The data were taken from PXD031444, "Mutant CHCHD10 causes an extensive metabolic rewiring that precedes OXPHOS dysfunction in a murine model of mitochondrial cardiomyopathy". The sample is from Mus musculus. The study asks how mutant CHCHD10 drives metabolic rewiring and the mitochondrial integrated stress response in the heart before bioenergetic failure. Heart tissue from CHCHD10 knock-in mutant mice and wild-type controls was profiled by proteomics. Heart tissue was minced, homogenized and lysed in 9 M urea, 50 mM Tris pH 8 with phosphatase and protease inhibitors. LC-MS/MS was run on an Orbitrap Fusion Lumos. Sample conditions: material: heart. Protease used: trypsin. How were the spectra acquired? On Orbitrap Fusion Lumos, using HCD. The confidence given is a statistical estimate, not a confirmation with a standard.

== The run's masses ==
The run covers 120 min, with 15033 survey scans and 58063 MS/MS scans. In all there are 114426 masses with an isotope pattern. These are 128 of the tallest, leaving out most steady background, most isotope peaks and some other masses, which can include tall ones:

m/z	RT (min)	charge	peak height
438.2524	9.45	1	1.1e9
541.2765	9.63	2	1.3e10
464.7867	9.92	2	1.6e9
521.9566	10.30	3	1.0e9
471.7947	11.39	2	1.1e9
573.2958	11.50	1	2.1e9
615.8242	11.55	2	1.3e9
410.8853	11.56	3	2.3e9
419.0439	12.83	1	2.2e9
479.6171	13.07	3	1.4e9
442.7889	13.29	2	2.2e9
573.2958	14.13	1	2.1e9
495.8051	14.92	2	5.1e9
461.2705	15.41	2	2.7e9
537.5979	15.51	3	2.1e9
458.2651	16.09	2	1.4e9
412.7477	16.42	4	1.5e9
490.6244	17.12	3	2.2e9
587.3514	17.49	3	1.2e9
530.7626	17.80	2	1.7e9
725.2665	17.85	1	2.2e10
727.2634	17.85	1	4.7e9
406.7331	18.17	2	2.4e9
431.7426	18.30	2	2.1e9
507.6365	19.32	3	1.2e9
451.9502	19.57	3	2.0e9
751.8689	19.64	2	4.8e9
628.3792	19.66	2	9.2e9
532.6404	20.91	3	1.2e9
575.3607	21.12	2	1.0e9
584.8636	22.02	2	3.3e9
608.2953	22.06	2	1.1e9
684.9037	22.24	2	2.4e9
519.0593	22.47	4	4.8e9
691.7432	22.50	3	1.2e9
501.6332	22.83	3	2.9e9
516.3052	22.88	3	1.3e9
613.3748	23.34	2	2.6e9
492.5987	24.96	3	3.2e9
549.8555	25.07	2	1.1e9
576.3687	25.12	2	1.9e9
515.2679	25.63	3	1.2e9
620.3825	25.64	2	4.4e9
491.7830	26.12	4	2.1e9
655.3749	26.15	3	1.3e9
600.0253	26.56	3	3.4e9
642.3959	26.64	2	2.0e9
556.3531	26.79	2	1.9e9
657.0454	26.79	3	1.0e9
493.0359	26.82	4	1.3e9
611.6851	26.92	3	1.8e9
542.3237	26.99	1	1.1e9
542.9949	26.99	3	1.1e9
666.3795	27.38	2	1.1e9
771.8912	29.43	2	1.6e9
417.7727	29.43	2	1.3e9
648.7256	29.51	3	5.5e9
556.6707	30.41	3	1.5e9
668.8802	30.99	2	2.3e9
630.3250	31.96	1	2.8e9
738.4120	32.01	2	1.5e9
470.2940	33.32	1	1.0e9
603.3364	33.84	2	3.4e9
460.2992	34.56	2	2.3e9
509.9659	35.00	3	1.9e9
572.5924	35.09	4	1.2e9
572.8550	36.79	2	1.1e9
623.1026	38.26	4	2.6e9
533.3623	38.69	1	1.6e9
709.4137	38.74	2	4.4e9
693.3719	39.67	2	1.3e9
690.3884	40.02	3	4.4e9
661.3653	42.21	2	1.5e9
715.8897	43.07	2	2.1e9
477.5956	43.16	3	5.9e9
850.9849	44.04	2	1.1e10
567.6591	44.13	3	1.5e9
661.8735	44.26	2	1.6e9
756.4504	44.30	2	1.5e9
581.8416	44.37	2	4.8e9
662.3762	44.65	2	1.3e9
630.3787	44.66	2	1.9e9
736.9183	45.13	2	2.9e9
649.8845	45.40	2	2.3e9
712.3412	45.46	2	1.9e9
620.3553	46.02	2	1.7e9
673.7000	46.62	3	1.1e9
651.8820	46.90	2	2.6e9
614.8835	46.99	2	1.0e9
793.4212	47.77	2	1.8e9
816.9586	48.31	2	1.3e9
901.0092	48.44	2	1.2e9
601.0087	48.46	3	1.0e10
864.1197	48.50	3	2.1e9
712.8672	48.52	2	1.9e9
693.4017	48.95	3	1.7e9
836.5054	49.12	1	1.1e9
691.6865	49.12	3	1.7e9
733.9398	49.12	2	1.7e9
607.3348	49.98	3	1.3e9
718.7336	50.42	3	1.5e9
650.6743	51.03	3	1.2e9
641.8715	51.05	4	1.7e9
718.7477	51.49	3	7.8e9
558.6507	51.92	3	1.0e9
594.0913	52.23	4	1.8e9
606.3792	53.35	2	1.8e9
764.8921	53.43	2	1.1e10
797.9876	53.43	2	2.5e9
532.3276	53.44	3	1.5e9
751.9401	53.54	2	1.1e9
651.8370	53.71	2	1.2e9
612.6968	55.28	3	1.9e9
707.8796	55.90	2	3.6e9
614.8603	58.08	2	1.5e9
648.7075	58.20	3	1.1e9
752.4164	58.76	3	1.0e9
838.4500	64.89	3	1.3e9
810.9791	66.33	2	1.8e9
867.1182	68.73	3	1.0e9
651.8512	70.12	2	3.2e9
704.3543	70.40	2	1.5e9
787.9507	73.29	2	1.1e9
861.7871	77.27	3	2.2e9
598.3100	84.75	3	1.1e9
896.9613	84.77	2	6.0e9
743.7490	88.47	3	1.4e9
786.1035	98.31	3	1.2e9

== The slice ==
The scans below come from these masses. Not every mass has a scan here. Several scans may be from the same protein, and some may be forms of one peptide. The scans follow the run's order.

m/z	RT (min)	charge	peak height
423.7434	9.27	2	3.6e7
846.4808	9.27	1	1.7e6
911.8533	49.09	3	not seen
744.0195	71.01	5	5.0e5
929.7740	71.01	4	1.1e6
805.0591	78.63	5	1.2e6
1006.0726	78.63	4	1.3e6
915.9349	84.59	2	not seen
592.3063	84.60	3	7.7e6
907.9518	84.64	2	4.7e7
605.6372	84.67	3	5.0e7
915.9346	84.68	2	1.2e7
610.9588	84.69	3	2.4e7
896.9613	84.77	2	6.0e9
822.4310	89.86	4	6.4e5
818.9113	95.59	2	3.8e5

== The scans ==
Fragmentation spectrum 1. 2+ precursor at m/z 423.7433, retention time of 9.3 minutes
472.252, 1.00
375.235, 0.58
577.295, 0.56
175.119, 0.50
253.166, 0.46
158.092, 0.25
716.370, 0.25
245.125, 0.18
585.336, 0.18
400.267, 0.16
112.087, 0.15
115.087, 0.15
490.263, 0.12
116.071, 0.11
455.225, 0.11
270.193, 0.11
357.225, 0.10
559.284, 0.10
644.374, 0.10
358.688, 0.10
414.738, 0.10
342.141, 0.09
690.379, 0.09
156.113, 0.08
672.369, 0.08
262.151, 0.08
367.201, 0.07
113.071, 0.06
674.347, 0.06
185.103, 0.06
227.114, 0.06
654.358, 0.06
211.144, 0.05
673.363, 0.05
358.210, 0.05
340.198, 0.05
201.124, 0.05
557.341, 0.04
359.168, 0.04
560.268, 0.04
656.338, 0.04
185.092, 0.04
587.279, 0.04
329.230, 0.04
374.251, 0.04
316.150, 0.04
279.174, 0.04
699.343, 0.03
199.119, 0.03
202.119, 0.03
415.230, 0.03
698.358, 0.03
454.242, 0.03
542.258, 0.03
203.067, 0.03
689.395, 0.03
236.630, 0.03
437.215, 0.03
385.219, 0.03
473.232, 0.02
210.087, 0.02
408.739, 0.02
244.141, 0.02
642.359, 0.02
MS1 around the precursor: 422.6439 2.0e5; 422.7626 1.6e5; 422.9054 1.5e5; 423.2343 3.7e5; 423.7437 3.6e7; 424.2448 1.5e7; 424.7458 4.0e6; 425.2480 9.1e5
Annotated peaks: 175.12 [y1 +R], 262.15 [y2 +S], 375.24 [y3 +L], 490.26 [y4 +D], 577.30 [y5 +S], 367.20 [y6++ +R], 270.19 [b2 +LR], 357.23 [b3 +S], 472.25 [b4 +D], 236.63 [b4++], 585.34 [b5 +L], 672.37 [b6 +S], 158.09 [y1-NH3], 244.14 [y2-H2O], 245.13 [y2-NH3], 358.21 [y3-NH3], 473.23 [y4-NH3], 559.28 [y5-H2O], 560.27 [y5-NH3], 716.37 [y6-NH3], 358.69 [y6-NH3++], 253.17 [b2-NH3], 340.20 [b3-NH3], 454.24 [b4-H2O], 455.23 [b4-NH3], 654.36 [b6-H2O], 329.23 [a3], 557.34 [a5], 644.37 [a6], 414.74 [prec-H2O++], 415.23 [prec-NH3++], 201.12 [int(LS)], 203.07 [int(SD)], 316.15 [int(SDL)], 359.17 [int(RSD)], 112.09 [imm. R-NH3]
ID: LRSDLSR - 0.99
From: Myosin-6 (Myh6, Q02566) (or a close relative)

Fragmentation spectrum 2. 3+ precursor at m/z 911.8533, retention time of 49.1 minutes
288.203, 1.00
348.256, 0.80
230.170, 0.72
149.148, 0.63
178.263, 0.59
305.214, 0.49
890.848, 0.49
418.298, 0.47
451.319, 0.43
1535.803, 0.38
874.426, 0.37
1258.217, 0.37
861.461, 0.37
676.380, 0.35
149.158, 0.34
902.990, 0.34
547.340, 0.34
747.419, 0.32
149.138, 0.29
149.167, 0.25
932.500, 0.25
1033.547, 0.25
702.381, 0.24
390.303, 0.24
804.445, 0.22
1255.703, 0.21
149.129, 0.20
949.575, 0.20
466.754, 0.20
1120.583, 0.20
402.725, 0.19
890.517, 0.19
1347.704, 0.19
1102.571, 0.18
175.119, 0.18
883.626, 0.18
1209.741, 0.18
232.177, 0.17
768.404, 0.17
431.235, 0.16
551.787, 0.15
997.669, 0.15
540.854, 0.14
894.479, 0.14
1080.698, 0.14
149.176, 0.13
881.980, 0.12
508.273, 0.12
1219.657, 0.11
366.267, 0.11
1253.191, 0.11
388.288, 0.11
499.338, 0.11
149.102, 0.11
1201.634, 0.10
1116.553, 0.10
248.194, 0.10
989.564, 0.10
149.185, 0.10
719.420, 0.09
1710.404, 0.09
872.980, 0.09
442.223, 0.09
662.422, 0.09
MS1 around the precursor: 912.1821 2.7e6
Annotated peaks: 451.32 [y1 +K(tmtpro)], 883.63 [y2 +K(tmtpro)], 997.67 [y3 +N], 499.34 [y3++], 418.30 [b1 +(tmtpro)-L], 547.34 [b2 +E], 676.38 [b3 +E], 747.42 [b4 +A], 804.45 [b5 +G], 861.46 [b6 +G], 932.50 [b7 +A], 1033.55 [b8 +T], 1120.58 [b9 +S], 1219.66 [b10 +V], 1347.70 [b11 +Q], 1080.70 [y4-CH4SO], 1209.74 [y5-CH4SO], 1102.57 [b9-H2O], 1201.63 [b10-H2O], 390.30 [a1], 719.42 [a4], 890.52 [prec-CH4SO+++], 305.21 [cleaved tag], 890.85 [prec-CH4SO+++ M+1]
ID: (tmtpro)-LEEAGGATSVQIEM(ox)NK(tmtpro)K(tmtpro) - 0.99
From: Myosin-6 (Myh6, Q02566) (or a close relative)

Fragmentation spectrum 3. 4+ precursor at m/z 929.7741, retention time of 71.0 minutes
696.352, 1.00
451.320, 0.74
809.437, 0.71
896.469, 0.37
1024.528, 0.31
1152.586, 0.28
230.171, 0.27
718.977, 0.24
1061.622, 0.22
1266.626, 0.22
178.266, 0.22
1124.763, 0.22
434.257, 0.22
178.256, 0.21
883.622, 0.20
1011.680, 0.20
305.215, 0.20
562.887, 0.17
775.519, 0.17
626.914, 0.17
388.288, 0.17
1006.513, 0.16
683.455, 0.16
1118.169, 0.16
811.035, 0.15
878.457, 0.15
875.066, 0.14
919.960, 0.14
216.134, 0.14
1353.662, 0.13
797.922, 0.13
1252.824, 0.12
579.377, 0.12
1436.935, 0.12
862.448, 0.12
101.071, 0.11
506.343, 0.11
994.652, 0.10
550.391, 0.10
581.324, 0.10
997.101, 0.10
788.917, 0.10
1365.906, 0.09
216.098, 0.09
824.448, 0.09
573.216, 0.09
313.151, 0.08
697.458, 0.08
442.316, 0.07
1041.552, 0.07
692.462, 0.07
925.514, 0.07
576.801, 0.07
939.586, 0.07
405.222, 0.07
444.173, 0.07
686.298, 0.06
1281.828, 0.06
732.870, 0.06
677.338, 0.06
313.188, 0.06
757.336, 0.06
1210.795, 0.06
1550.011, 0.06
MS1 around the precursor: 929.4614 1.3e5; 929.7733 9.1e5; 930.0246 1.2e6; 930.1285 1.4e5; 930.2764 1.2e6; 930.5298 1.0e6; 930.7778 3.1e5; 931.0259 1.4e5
Annotated peaks: 451.32 [y1 +K(tmtpro)], 883.62 [y2 +K(tmtpro)], 442.32 [y2++], 1011.68 [y3 +Q], 506.34 [y3++], 1124.76 [y4 +L], 562.89 [y4++], 1252.82 [y5 +Q], 626.91 [y5++], 1365.91 [y6 +L], 683.46 [y6++], 1436.94 [y7 +A], 718.98 [y7++], 775.52 [y8++ +L], 811.04 [y9++ +A], 875.07 [y10++ +Q], 939.59 [y11++ +E], 997.10 [y12++ +D], 1061.62 [y13++ +E], 1118.17 [y14++ +I], 797.92 [b11++], 862.45 [b12++ +E], 919.96 [b13++ +D], 994.65 [y3-NH3], 732.87 [b10-NH3++], 788.92 [b11-H2O++], 925.51 [prec-NH3++++], 216.10 [int(SQ)], 313.19 [int(QAL)], 444.17 [int(DEQA)], 101.07 [imm. Q], 305.22 [cleaved tag]
ID: EFDISQQNSK(tmtpro)IEDEQALALQLQK(tmtpro)K(tmtpro) - 0.99
From: Myosin-6 (Myh6, Q02566)

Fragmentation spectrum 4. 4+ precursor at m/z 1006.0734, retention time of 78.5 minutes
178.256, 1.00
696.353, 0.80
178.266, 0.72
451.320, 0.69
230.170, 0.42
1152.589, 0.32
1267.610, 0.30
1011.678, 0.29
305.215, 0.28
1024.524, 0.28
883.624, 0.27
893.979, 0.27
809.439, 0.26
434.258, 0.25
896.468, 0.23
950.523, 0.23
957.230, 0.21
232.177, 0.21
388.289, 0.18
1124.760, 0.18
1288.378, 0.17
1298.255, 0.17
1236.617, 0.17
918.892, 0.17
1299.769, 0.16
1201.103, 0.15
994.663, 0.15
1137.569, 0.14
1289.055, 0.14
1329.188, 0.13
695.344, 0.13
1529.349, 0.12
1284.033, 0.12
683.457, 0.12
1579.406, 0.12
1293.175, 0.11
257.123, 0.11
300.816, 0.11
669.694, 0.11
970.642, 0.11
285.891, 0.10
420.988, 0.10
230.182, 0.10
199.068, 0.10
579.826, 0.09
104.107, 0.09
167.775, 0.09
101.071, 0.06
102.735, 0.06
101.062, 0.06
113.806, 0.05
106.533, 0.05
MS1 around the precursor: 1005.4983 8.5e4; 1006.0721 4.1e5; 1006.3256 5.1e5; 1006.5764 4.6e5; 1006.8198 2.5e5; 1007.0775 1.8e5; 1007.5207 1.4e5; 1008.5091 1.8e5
Against scan 3, the neutral mass is about 305.20 Da heavier. Recurring here: that scan's y1, y2, y3, y4 and y6++. Shifted by that mass, divided by the ion's charge: scan 3's b11++ to 950.52.
Annotated peaks: 451.32 [y1 +K(tmtpro)], 883.62 [y2 +K(tmtpro)], 1011.68 [y3 +Q], 1124.76 [y4 +L], 683.46 [y6++ +LQ], 918.89 [y16+++], 957.23 [y17+++ +N(deam)], 434.26 [b1 +(tmtpro)-E], 696.35 [b3 +FD], 809.44 [b4 +I], 896.47 [b5 +S], 1024.52 [b6 +Q], 1152.59 [b7 +Q], 1267.61 [b8 +N(deam)], 893.98 [b10++ +SK(tmtpro)], 950.52 [b11++ +I], 1201.10 [b15++], 1236.62 [b16++ +A], 1293.18 [b17++ +L], 994.66 [y3-NH3], 257.12 [int(QQ)], 101.07 [imm. Q], 305.22 [cleaved tag]
ID: (tmtpro)-EFDISQQN(deam)SK(tmtpro)IEDEQALALQLQK(tmtpro)K(tmtpro) - 0.90
From: Myosin-6 (Myh6, Q02566)

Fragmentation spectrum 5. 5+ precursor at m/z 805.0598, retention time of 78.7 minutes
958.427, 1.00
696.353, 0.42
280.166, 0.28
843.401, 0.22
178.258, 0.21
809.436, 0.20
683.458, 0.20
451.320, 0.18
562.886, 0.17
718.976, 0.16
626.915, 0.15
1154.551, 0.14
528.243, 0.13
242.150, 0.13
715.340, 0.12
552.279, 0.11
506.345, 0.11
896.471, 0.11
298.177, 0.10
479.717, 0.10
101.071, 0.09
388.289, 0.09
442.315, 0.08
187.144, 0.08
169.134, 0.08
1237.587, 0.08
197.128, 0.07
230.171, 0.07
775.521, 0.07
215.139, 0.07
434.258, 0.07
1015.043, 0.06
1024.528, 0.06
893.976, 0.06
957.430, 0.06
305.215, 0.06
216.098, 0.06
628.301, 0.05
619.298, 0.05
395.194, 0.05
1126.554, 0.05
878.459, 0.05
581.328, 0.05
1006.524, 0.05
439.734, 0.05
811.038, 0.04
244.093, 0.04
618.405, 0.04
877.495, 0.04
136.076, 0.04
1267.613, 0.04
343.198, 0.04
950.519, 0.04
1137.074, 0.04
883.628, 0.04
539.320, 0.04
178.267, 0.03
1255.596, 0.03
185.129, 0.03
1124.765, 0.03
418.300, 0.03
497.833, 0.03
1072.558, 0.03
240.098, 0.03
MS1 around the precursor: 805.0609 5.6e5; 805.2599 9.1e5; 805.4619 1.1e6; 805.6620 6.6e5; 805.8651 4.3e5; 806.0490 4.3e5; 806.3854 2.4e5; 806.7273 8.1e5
Same neutral mass as scan 4, at another charge and at about the same time. Shared peaks include that scan's b6, b8, b10++, b11++, y1, y2, y4 and y6++.
Annotated peaks: 451.32 [y1 +K(tmtpro)], 883.63 [y2 +K(tmtpro)], 442.32 [y2++], 506.35 [y3++ +Q], 1124.77 [y4 +L], 562.89 [y4++], 626.92 [y5++ +Q], 683.46 [y6++ +L], 718.98 [y7++ +A], 775.52 [y8++ +L], 811.04 [y9++ +A], 434.26 [b1 +(tmtpro)-E], 581.33 [b2 +F], 696.35 [b3 +D], 809.44 [b4 +I], 896.47 [b5 +S], 1024.53 [b6 +Q], 1267.61 [b8 +QN(deam)], 893.98 [b10++ +SK(tmtpro)], 950.52 [b11++ +I], 1015.04 [b12++ +E], 1072.56 [b13++ +D], 1137.07 [b14++ +E], 497.83 [y3-NH3++], 618.41 [y5-NH3++], 878.46 [b5-H2O], 1006.52 [b6-H2O], 101.07 [imm. Q], 305.22 [cleaved tag]
ID: (tmtpro)-EFDISQQN(deam)SK(tmtpro)IEDEQALALQLQK(tmtpro)K(tmtpro) - 0.80; else (tmtpro)-EFDISQQ(deam)NSK(tmtpro)IEDEQALALQLQK(tmtpro)K(tmtpro) - 0.15
From: Myosin-6 (Myh6, Q02566)

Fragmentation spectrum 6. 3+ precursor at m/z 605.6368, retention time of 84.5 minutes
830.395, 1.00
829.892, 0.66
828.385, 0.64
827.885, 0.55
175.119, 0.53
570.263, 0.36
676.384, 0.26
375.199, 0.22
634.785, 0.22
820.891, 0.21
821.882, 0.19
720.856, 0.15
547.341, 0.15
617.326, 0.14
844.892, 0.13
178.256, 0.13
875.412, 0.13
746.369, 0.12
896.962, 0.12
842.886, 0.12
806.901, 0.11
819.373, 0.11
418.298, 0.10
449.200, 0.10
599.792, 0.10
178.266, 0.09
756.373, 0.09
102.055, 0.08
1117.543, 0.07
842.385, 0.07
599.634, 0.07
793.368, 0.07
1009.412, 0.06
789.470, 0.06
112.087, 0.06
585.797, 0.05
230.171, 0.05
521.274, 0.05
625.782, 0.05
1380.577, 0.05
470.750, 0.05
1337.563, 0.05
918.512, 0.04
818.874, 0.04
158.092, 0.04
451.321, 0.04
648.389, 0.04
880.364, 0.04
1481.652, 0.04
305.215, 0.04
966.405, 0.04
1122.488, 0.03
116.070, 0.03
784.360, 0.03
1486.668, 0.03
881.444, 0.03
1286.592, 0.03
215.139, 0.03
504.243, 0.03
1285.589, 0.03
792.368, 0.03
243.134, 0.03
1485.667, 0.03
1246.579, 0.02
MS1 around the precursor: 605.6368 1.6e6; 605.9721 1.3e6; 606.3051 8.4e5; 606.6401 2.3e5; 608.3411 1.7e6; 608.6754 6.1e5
Annotated peaks: 175.12 [y1 +R], 375.20 [y3 +AE], 504.24 [y4 +E], 617.33 [y5 +I], 746.37 [y6 +E], 875.41 [y7 +E], 570.26 [y9++ +LE(na)], 634.79 [y10++ +E], 418.30 [b1 +(tmtpro)-I], 547.34 [b2 +E], 676.38 [b3 +E], 789.47 [b4 +L], 158.09 [y1-NH3], 1009.41 [y8-NH3], 1122.49 [y9-NH3], 625.78 [y10-H2O++], 1380.58 [y11-NH3], 648.39 [a3], 599.63 [prec-H2O+++], 102.06 [imm. E], 112.09 [imm. R-NH3], 305.22 [cleaved tag]
ID: (tmtpro)-IEELEEEIEAER with a sodium ion in place of a proton (+21.982 Da); the site is not settled - 0.45; else (tmtpro)-IEELEEELEAER with a sodium ion in place of a proton (+21.982 Da) (unlocalised) - 0.45
From: Myosin-6 (Myh6, Q02566) (or a close relative)

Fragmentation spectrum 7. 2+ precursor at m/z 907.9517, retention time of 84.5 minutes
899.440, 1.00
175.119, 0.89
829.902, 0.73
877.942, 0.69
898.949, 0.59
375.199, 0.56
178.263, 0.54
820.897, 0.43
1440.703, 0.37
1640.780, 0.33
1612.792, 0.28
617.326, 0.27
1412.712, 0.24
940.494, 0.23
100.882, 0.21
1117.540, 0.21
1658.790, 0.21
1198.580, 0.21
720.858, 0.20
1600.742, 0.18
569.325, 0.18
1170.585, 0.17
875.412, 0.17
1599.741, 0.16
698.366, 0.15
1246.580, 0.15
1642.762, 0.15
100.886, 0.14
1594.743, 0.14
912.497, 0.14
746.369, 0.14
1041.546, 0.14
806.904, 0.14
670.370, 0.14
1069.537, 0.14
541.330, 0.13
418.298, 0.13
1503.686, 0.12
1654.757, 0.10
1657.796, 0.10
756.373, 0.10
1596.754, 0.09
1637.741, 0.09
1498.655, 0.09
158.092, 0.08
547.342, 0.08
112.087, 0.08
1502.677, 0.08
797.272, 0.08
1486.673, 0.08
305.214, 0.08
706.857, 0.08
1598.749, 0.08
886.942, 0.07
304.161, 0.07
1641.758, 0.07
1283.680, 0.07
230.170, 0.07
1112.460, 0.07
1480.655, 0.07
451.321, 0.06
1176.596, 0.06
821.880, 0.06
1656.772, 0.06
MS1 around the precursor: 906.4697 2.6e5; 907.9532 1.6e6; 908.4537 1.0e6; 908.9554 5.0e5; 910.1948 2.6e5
Annotated peaks: 175.12 [y1 +R], 304.16 [y2 +E], 375.20 [y3 +A], 617.33 [y5 +IE], 746.37 [y6 +E], 875.41 [y7 +E], 1117.54 [y9 +LE], 1246.58 [y10 +E], 418.30 [b1 +(tmtpro)-I], 569.33 [b2 +E(na)], 698.37 [b3 +E], 940.49 [b5 +LE], 1069.54 [b6 +E], 1198.58 [b7 +E], 1440.70 [b9 +IE], 1640.78 [b11 +AE], 158.09 [y1-NH3], 541.33 [a2], 670.37 [a3], 912.50 [a5], 1041.55 [a6], 1170.59 [a7], 1412.71 [a9], 1612.79 [a11], 898.95 [prec-H2O++], 899.44 [prec-NH3++], 112.09 [imm. R-NH3], 305.21 [cleaved tag]
ID: (tmtpro)-IEELEEEIEAER with a sodium ion in place of a proton (+21.982 Da) (unlocalised) - 0.45; else (tmtpro)-IEELEEELEAER, carrying a sodium ion in place of a proton (+21.982 Da) at an undetermined site - 0.45
From: Myosin-6 (Myh6, Q02566) (or a close relative)

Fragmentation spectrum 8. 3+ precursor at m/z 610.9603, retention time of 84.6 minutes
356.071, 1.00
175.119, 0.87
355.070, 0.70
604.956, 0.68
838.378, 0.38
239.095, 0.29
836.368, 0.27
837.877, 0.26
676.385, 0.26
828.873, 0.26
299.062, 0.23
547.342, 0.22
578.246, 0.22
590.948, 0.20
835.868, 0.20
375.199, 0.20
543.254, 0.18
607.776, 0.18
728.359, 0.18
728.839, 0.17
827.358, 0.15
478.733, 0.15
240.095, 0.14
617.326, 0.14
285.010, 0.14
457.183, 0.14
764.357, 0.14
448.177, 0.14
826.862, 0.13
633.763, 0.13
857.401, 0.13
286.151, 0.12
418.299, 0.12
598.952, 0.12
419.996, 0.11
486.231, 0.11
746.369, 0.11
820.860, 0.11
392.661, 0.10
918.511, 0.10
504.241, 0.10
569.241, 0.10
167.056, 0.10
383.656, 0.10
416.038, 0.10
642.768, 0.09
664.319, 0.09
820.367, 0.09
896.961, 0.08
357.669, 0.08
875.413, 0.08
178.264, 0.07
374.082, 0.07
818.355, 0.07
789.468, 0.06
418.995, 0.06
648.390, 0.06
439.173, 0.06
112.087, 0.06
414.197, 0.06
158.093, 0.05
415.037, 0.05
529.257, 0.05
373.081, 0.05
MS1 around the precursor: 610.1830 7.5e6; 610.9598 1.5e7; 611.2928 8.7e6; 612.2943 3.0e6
Annotated peaks: 175.12 [y1 +R], 375.20 [y3 +AE], 504.24 [y4 +E], 617.33 [y5 +I], 392.66 [y6++ +E(ca)], 457.18 [y7++ +E], 578.25 [y9++ +LE], 642.77 [y10++ +E], 418.30 [b1 +(tmtpro)-I], 547.34 [b2 +E], 676.39 [b3 +E], 789.47 [b4 +L], 918.51 [b5 +E], 158.09 [y1-NH3], 286.15 [y2-H2O], 486.23 [y4-H2O], 383.66 [y6-H2O++], 448.18 [y7-H2O++], 569.24 [y9-H2O++], 633.76 [y10-H2O++], 648.39 [a3], 604.96 [prec-H2O+++], 112.09 [imm. R-NH3]
ID: (tmtpro)-IEELEEEIEAER plus a calcium ion in place of two protons (+37.947 Da), site not determined - 0.45; else (tmtpro)-IEELEEELEAER, carrying a calcium ion in place of two protons (+37.947 Da) at an undetermined site - 0.45
From: Myosin-6 (Myh6, Q02566) (or a close relative)

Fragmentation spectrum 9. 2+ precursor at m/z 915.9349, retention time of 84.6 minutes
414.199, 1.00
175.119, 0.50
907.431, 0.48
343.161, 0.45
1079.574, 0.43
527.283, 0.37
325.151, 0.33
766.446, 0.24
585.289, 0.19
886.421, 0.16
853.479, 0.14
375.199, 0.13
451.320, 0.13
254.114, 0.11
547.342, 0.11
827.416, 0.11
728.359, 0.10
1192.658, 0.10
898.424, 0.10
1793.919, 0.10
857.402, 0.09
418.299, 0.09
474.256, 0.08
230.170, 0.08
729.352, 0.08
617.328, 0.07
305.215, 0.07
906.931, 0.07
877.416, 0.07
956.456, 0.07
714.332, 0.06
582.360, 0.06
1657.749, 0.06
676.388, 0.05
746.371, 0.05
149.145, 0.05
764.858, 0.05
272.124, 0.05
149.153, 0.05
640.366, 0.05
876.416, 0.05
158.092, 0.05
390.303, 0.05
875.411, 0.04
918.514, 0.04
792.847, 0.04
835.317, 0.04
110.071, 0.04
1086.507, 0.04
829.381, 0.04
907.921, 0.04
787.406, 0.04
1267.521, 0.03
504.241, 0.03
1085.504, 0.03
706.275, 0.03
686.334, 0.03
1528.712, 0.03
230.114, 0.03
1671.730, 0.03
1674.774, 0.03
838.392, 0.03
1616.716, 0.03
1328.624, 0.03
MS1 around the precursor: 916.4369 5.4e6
Annotated peaks: 175.12 [y1 +R], 375.20 [y3 +AE], 504.24 [y4 +E], 617.33 [y5 +I], 746.37 [y6 +E], 875.41 [y7 +E], 418.30 [b1 +(tmtpro)-I], 585.29 [b2 +E(ca)], 714.33 [b3 +E], 827.42 [b4 +L], 956.46 [b5 +E], 1085.50 [b6 +E], 158.09 [y1-NH3], 728.36 [y6-H2O], 857.40 [y7-H2O], 390.30 [a1], 686.33 [a3], 906.93 [prec-H2O++], 305.22 [cleaved tag], 876.42 [y7 M+1], 1086.51 [b6 M+1]
ID: (tmtpro)-IEELEEEIEAER, carrying a calcium ion in place of two protons (+37.947 Da) at an undetermined site - 0.45; else (tmtpro)-IEELEEELEAER, carrying a calcium ion in place of two protons (+37.947 Da) at an undetermined site - 0.45
From: Myosin-6 (Myh6, Q02566) (or a close relative)

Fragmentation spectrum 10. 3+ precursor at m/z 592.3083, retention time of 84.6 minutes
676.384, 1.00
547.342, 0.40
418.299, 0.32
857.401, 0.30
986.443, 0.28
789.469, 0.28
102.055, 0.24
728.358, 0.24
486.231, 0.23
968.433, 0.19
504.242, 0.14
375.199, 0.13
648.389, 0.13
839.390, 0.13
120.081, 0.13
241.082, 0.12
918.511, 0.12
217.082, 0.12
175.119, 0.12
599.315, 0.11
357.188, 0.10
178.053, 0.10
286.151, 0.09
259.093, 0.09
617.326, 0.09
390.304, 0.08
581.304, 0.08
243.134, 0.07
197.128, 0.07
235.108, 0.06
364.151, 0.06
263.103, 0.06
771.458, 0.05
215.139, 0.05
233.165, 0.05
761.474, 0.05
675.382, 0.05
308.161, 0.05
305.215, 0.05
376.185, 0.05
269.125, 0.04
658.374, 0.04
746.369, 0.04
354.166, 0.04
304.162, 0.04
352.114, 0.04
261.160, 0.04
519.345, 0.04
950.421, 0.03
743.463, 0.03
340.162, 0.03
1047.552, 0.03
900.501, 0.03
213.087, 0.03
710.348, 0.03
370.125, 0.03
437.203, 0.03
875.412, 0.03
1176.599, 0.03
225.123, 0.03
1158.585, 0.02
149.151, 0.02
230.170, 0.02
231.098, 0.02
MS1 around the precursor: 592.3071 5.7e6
Annotated peaks: no ion series assigned
ID: no peptide assigned

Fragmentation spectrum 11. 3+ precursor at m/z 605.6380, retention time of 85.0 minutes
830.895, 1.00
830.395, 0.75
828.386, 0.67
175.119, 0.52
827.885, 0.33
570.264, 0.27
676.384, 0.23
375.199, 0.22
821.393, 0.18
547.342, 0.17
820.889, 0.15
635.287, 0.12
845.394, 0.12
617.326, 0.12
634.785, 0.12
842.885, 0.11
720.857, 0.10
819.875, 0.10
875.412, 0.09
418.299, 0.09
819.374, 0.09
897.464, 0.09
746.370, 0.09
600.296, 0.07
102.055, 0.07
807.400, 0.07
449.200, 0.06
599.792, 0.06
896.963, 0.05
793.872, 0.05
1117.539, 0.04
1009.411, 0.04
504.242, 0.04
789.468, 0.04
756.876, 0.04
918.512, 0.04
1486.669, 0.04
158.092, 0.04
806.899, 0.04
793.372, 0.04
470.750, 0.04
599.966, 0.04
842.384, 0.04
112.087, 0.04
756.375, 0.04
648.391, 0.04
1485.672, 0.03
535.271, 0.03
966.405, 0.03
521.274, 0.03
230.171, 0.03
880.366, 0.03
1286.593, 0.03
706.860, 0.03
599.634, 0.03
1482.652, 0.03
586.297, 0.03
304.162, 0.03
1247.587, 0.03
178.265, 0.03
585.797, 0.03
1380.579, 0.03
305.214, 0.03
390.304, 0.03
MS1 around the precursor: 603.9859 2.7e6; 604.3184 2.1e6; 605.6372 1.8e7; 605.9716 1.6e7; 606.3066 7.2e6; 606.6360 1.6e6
Annotated peaks: 175.12 [y1 +R], 304.16 [y2 +E], 375.20 [y3 +A], 504.24 [y4 +E], 617.33 [y5 +I], 746.37 [y6 +E], 875.41 [y7 +E], 570.26 [y9++ +LE(na)], 634.79 [y10++ +E], 418.30 [b1 +(tmtpro)-I], 547.34 [b2 +E], 676.38 [b3 +E], 789.47 [b4 +L], 158.09 [y1-NH3], 600.30 [y5-NH3], 1009.41 [y8-NH3], 1380.58 [y11-NH3], 390.30 [a1], 648.39 [a3], 599.63 [prec-H2O+++], 599.97 [prec-NH3+++], 102.06 [imm. E], 112.09 [imm. R-NH3], 305.21 [cleaved tag], 635.29 [y10++ M+1]
ID: (tmtpro)-IEELEEEIEAER + a sodium ion in place of a proton (+21.982 Da) (site open) - 0.45; else (tmtpro)-IEELEEELEAER and a sodium ion in place of a proton (+21.982 Da), position not fixed by the fragments - 0.45
From: Myosin-6 (Myh6, Q02566) (or a close relative)

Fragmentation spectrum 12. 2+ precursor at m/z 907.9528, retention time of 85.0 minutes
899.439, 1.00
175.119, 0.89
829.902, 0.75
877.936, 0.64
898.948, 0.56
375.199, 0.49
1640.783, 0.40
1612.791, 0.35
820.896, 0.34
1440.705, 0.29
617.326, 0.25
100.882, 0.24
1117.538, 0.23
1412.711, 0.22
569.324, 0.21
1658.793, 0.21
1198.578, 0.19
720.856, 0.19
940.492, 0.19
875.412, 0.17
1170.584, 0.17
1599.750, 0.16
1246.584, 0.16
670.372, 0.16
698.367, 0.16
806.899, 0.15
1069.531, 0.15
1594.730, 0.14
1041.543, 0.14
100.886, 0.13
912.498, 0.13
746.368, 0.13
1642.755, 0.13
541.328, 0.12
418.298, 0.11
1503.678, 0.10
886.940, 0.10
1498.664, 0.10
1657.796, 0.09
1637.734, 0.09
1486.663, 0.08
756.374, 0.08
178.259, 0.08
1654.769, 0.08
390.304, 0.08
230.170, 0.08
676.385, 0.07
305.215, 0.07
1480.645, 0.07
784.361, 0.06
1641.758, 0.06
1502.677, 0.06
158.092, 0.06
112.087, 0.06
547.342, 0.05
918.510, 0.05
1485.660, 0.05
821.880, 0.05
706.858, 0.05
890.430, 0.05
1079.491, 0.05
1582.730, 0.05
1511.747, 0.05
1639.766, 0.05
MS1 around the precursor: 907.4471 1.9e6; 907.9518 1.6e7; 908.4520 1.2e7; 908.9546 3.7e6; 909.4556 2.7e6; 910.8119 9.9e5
Annotated peaks: 175.12 [y1 +R], 375.20 [y3 +AE], 617.33 [y5 +IE], 746.37 [y6 +E], 875.41 [y7 +E], 1117.54 [y9 +LE], 1246.58 [y10 +E], 418.30 [b1 +(tmtpro)-I], 569.32 [b2 +E(na)], 698.37 [b3 +E], 940.49 [b5 +LE], 1069.53 [b6 +E], 1198.58 [b7 +E], 1440.71 [b9 +IE], 1511.75 [b10 +A], 1640.78 [b11 +E], 158.09 [y1-NH3], 390.30 [a1], 541.33 [a2], 670.37 [a3], 912.50 [a5], 1041.54 [a6], 1170.58 [a7], 1412.71 [a9], 1612.79 [a11], 898.95 [prec-H2O++], 899.44 [prec-NH3++], 112.09 [imm. R-NH3], 305.22 [cleaved tag]
ID: (tmtpro)-IEELEEEIEAER with a sodium ion in place of a proton (+21.982 Da); the site is not settled - 0.45; else (tmtpro)-IEELEEELEAER with a sodium ion in place of a proton (+21.982 Da); the site is not settled - 0.45
From: Myosin-6 (Myh6, Q02566) (or a close relative)

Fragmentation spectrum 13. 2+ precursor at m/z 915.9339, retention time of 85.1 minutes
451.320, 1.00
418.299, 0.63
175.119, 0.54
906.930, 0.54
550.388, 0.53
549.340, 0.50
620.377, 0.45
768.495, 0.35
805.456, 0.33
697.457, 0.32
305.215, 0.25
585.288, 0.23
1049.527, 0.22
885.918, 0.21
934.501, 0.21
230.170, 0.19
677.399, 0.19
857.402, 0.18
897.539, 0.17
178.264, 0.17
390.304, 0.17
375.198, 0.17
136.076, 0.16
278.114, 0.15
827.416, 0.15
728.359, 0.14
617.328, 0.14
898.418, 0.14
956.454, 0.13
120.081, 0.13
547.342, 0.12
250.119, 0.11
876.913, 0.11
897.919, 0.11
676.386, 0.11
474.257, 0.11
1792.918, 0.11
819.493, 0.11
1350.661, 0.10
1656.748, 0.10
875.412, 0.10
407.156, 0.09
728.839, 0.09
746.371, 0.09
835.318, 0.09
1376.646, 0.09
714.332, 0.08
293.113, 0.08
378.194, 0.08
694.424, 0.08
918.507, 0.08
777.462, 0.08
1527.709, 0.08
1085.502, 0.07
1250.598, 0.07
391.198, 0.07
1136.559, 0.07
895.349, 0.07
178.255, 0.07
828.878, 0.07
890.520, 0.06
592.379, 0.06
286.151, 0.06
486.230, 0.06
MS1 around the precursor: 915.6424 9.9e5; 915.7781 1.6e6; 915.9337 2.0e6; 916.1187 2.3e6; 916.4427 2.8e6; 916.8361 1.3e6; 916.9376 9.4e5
Annotated peaks: 175.12 [y1 +R], 375.20 [y3 +AE], 617.33 [y5 +IE], 746.37 [y6 +E], 875.41 [y7 +E], 418.30 [b1 +(tmtpro)-I], 547.34 [b2 +E], 714.33 [b3 +E(ca)], 827.42 [b4 +L], 956.45 [b5 +E], 1085.50 [b6 +E], 1527.71 [b10], 1656.75 [b11 +E], 286.15 [y2-H2O], 486.23 [y4-H2O], 728.36 [y6-H2O], 857.40 [y7-H2O], 390.30 [a1], 906.93 [prec-H2O++], 305.22 [cleaved tag]
ID: (tmtpro)-IEELEEEIEAER with a calcium ion in place of two protons (+37.947 Da) (unlocalised) - 0.45; else (tmtpro)-IEELEEELEAER, carrying a calcium ion in place of two protons (+37.947 Da) at an undetermined site - 0.45
From: Myosin-6 (Myh6, Q02566) (or a close relative)

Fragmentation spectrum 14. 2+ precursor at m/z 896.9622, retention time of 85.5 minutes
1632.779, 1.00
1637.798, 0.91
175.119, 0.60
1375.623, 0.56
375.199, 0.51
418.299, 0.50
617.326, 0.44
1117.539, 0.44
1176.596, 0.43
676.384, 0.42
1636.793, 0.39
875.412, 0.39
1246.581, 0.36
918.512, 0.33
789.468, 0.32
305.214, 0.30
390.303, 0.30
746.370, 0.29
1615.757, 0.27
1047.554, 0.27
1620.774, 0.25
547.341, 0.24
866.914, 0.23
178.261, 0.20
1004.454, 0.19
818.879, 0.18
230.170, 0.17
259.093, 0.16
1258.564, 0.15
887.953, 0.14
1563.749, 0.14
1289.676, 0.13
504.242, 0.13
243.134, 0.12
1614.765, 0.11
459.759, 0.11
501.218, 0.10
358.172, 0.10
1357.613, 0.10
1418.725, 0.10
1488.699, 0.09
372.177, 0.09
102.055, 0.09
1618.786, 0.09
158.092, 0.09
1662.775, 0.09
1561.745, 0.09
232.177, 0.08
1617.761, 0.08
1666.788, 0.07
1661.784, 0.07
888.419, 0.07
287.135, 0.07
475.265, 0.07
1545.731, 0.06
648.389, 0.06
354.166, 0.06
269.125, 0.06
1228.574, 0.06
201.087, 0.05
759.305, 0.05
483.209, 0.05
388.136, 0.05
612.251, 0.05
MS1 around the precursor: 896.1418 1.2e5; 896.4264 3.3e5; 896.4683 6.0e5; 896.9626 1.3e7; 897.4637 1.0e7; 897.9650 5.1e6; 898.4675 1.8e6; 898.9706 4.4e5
Annotated peaks: 175.12 [y1 +R], 375.20 [y3 +AE], 504.24 [y4 +E], 617.33 [y5 +I], 746.37 [y6 +E], 875.41 [y7 +E], 1004.45 [y8 +E], 1117.54 [y9 +L], 1246.58 [y10 +E], 1375.62 [y11 +E], 418.30 [b1 +(tmtpro)-I], 547.34 [b2 +E], 676.38 [b3 +E], 789.47 [b4 +L], 918.51 [b5 +E], 1047.55 [b6 +E], 1176.60 [b7 +E], 1289.68 [b8 +I], 1418.73 [b9 +E], 158.09 [y1-NH3], 287.14 [y2-NH3], 358.17 [y3-NH3], 1228.57 [y10-H2O], 1357.61 [y11-H2O], 390.30 [a1], 648.39 [a3], 887.95 [prec-H2O++], 201.09 [int(EA)], 243.13 [int(EL)], 259.09 [int(EE)], 354.17 [int(EEL-H2O)], 372.18 [int(EEL)], 388.14 [int(EEE)], 501.22 [int(EELE)], 102.06 [imm. E], 305.21 [cleaved tag]
ID: (tmtpro)-IEELEEEIEAER - 0.50; else (tmtpro)-IEELEEELEAER - 0.50
From: Myosin-6 (Myh6, Q02566) (or a close relative)

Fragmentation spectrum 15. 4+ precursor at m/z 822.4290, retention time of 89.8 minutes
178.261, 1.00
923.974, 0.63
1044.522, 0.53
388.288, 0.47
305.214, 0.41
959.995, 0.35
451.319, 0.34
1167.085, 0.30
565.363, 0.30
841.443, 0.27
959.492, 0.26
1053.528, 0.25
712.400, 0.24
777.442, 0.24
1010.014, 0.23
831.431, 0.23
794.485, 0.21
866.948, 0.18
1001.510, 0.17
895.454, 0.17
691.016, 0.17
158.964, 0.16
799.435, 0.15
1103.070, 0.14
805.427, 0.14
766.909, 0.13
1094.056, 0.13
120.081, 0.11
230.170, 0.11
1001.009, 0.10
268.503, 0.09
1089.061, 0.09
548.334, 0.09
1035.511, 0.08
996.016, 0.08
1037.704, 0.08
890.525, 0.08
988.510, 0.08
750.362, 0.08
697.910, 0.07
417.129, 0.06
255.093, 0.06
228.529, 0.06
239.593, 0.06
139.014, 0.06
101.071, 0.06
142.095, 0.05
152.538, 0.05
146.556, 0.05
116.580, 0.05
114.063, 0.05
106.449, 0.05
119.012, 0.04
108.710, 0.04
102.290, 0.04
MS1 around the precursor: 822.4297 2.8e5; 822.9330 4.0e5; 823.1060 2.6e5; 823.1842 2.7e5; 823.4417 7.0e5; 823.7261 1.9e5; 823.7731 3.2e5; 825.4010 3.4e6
Annotated peaks: 451.32 [y1 +K(tmtpro)], 565.36 [y2 +N], 712.40 [y3 +M(ox)], 841.44 [y4 +E], 805.43 [b4], 766.91 [b10++], 831.43 [b11++ +E], 866.95 [b12++ +A], 895.45 [b13++ +G], 923.97 [b14++ +G], 959.49 [b15++ +A], 1010.01 [b16++ +T], 1053.53 [b17++ +S], 1103.07 [b18++ +V], 1167.09 [b19++ +Q], 548.33 [y2-NH3], 777.44 [y4-CH4SO], 890.53 [y5-CH4SO], 1001.01 [b16-H2O++], 1001.51 [b16-NH3++], 1044.52 [b17-H2O++], 1094.06 [b18-H2O++], 101.07 [imm. Q], 305.21 [cleaved tag], 960.00 [b15++ M+1]
ID: (tmtpro)-ELEEISERLEEAGGATSVQIEM(ox)NK(tmtpro) - 0.99
From: Myosin-6 (Myh6, Q02566) (or a close relative)

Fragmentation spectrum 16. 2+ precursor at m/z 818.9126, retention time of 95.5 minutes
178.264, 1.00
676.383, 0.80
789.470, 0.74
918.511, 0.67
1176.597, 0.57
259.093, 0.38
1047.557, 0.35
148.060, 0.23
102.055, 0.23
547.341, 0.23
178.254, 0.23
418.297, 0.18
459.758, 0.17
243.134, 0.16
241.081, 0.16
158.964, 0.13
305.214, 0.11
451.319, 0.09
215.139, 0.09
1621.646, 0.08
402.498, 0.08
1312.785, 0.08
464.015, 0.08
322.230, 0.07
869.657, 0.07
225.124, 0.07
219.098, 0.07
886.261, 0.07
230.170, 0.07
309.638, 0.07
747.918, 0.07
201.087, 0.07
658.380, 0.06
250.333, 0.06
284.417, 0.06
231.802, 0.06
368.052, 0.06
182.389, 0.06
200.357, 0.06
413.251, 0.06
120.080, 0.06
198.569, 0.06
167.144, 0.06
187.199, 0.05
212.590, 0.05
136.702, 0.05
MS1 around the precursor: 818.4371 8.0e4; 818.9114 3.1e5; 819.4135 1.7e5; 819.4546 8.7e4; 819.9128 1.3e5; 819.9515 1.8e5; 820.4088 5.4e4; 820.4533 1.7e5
Annotated peaks: 148.06 [y1 +E], 219.10 [y2 +A], 418.30 [b1 +(tmtpro)-I], 547.34 [b2 +E], 676.38 [b3 +E], 789.47 [b4 +L], 918.51 [b5 +E], 1047.56 [b6 +E], 1176.60 [b7 +E], 201.09 [y2-H2O], 658.38 [b3-H2O], 215.14 [int(EL-CO)], 225.12 [int(EL-H2O)], 241.08 [int(EE-H2O)], 243.13 [int(EL)], 259.09 [int(EE)], 102.06 [imm. E], 305.21 [cleaved tag]
ID: (tmtpro)-IEELEEEIEAE - 0.50; else (tmtpro)-IEELEEELEAE - 0.50
From: Myosin-6 (Myh6, Q02566) (or a close relative)

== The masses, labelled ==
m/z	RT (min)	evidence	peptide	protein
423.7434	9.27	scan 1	LRSDLSR	Myh6 (or a close relative)
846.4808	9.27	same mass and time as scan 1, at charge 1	LRSDLSR	Myh6 (or a close relative)
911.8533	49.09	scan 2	(tmtpro)-LEEAGGATSVQIEM(ox)NK(tmtpro)K(tmtpro)	Myh6 (or a close relative)
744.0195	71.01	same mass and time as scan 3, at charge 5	EFDISQQNSK(tmtpro)IEDEQALALQLQK(tmtpro)K(tmtpro)	Myh6
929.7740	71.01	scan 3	EFDISQQNSK(tmtpro)IEDEQALALQLQK(tmtpro)K(tmtpro)	Myh6
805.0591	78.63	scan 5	(tmtpro)-EFDISQQN(deam)SK(tmtpro)IEDEQALALQLQK(tmtpro)K(tmtpro) (site uncertain)	Myh6
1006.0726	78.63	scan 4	(tmtpro)-EFDISQQN(deam)SK(tmtpro)IEDEQALALQLQK(tmtpro)K(tmtpro)	Myh6
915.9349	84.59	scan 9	(tmtpro)-IEELEEEIEAER plus a calcium ion in place of two protons (+37.947 Da), site not determined (I or L uncertain)	Myh6 (or a close relative)
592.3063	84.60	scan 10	unassigned	-
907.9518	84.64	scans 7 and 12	(tmtpro)-IEELEEEIEAER plus a sodium ion in place of a proton (+21.982 Da), site not determined (I or L uncertain)	Myh6 (or a close relative)
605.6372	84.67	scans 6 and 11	(tmtpro)-IEELEEEIEAER, carrying a sodium ion in place of a proton (+21.982 Da) at an undetermined site (I or L uncertain)	Myh6 (or a close relative)
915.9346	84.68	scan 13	(tmtpro)-IEELEEEIEAER with a calcium ion in place of two protons (+37.947 Da) (unlocalised) (I or L uncertain)	Myh6 (or a close relative)
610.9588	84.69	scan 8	(tmtpro)-IEELEEEIEAER + a calcium ion in place of two protons (+37.947 Da) (site open) (I or L uncertain)	Myh6 (or a close relative)
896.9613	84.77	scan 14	(tmtpro)-IEELEEEIEAER (I or L uncertain)	Myh6 (or a close relative)
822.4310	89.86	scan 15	(tmtpro)-ELEEISERLEEAGGATSVQIEM(ox)NK(tmtpro)	Myh6 (or a close relative)
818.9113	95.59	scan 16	(tmtpro)-IEELEEEIEAE (I or L uncertain)	Myh6 (or a close relative)

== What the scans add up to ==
- Scans 1, 2, 3, 4, 5, 6, 7, 8, 9, 11, 12, 13, 14, 15 and 16: 6 peptides of Myosin-6 (Myh6, Q02566). These scans cover residues 1086-1109, 1117-1128 and 1137-1168 of its 1938 residues. 5 of the peptides could also come from a close relative.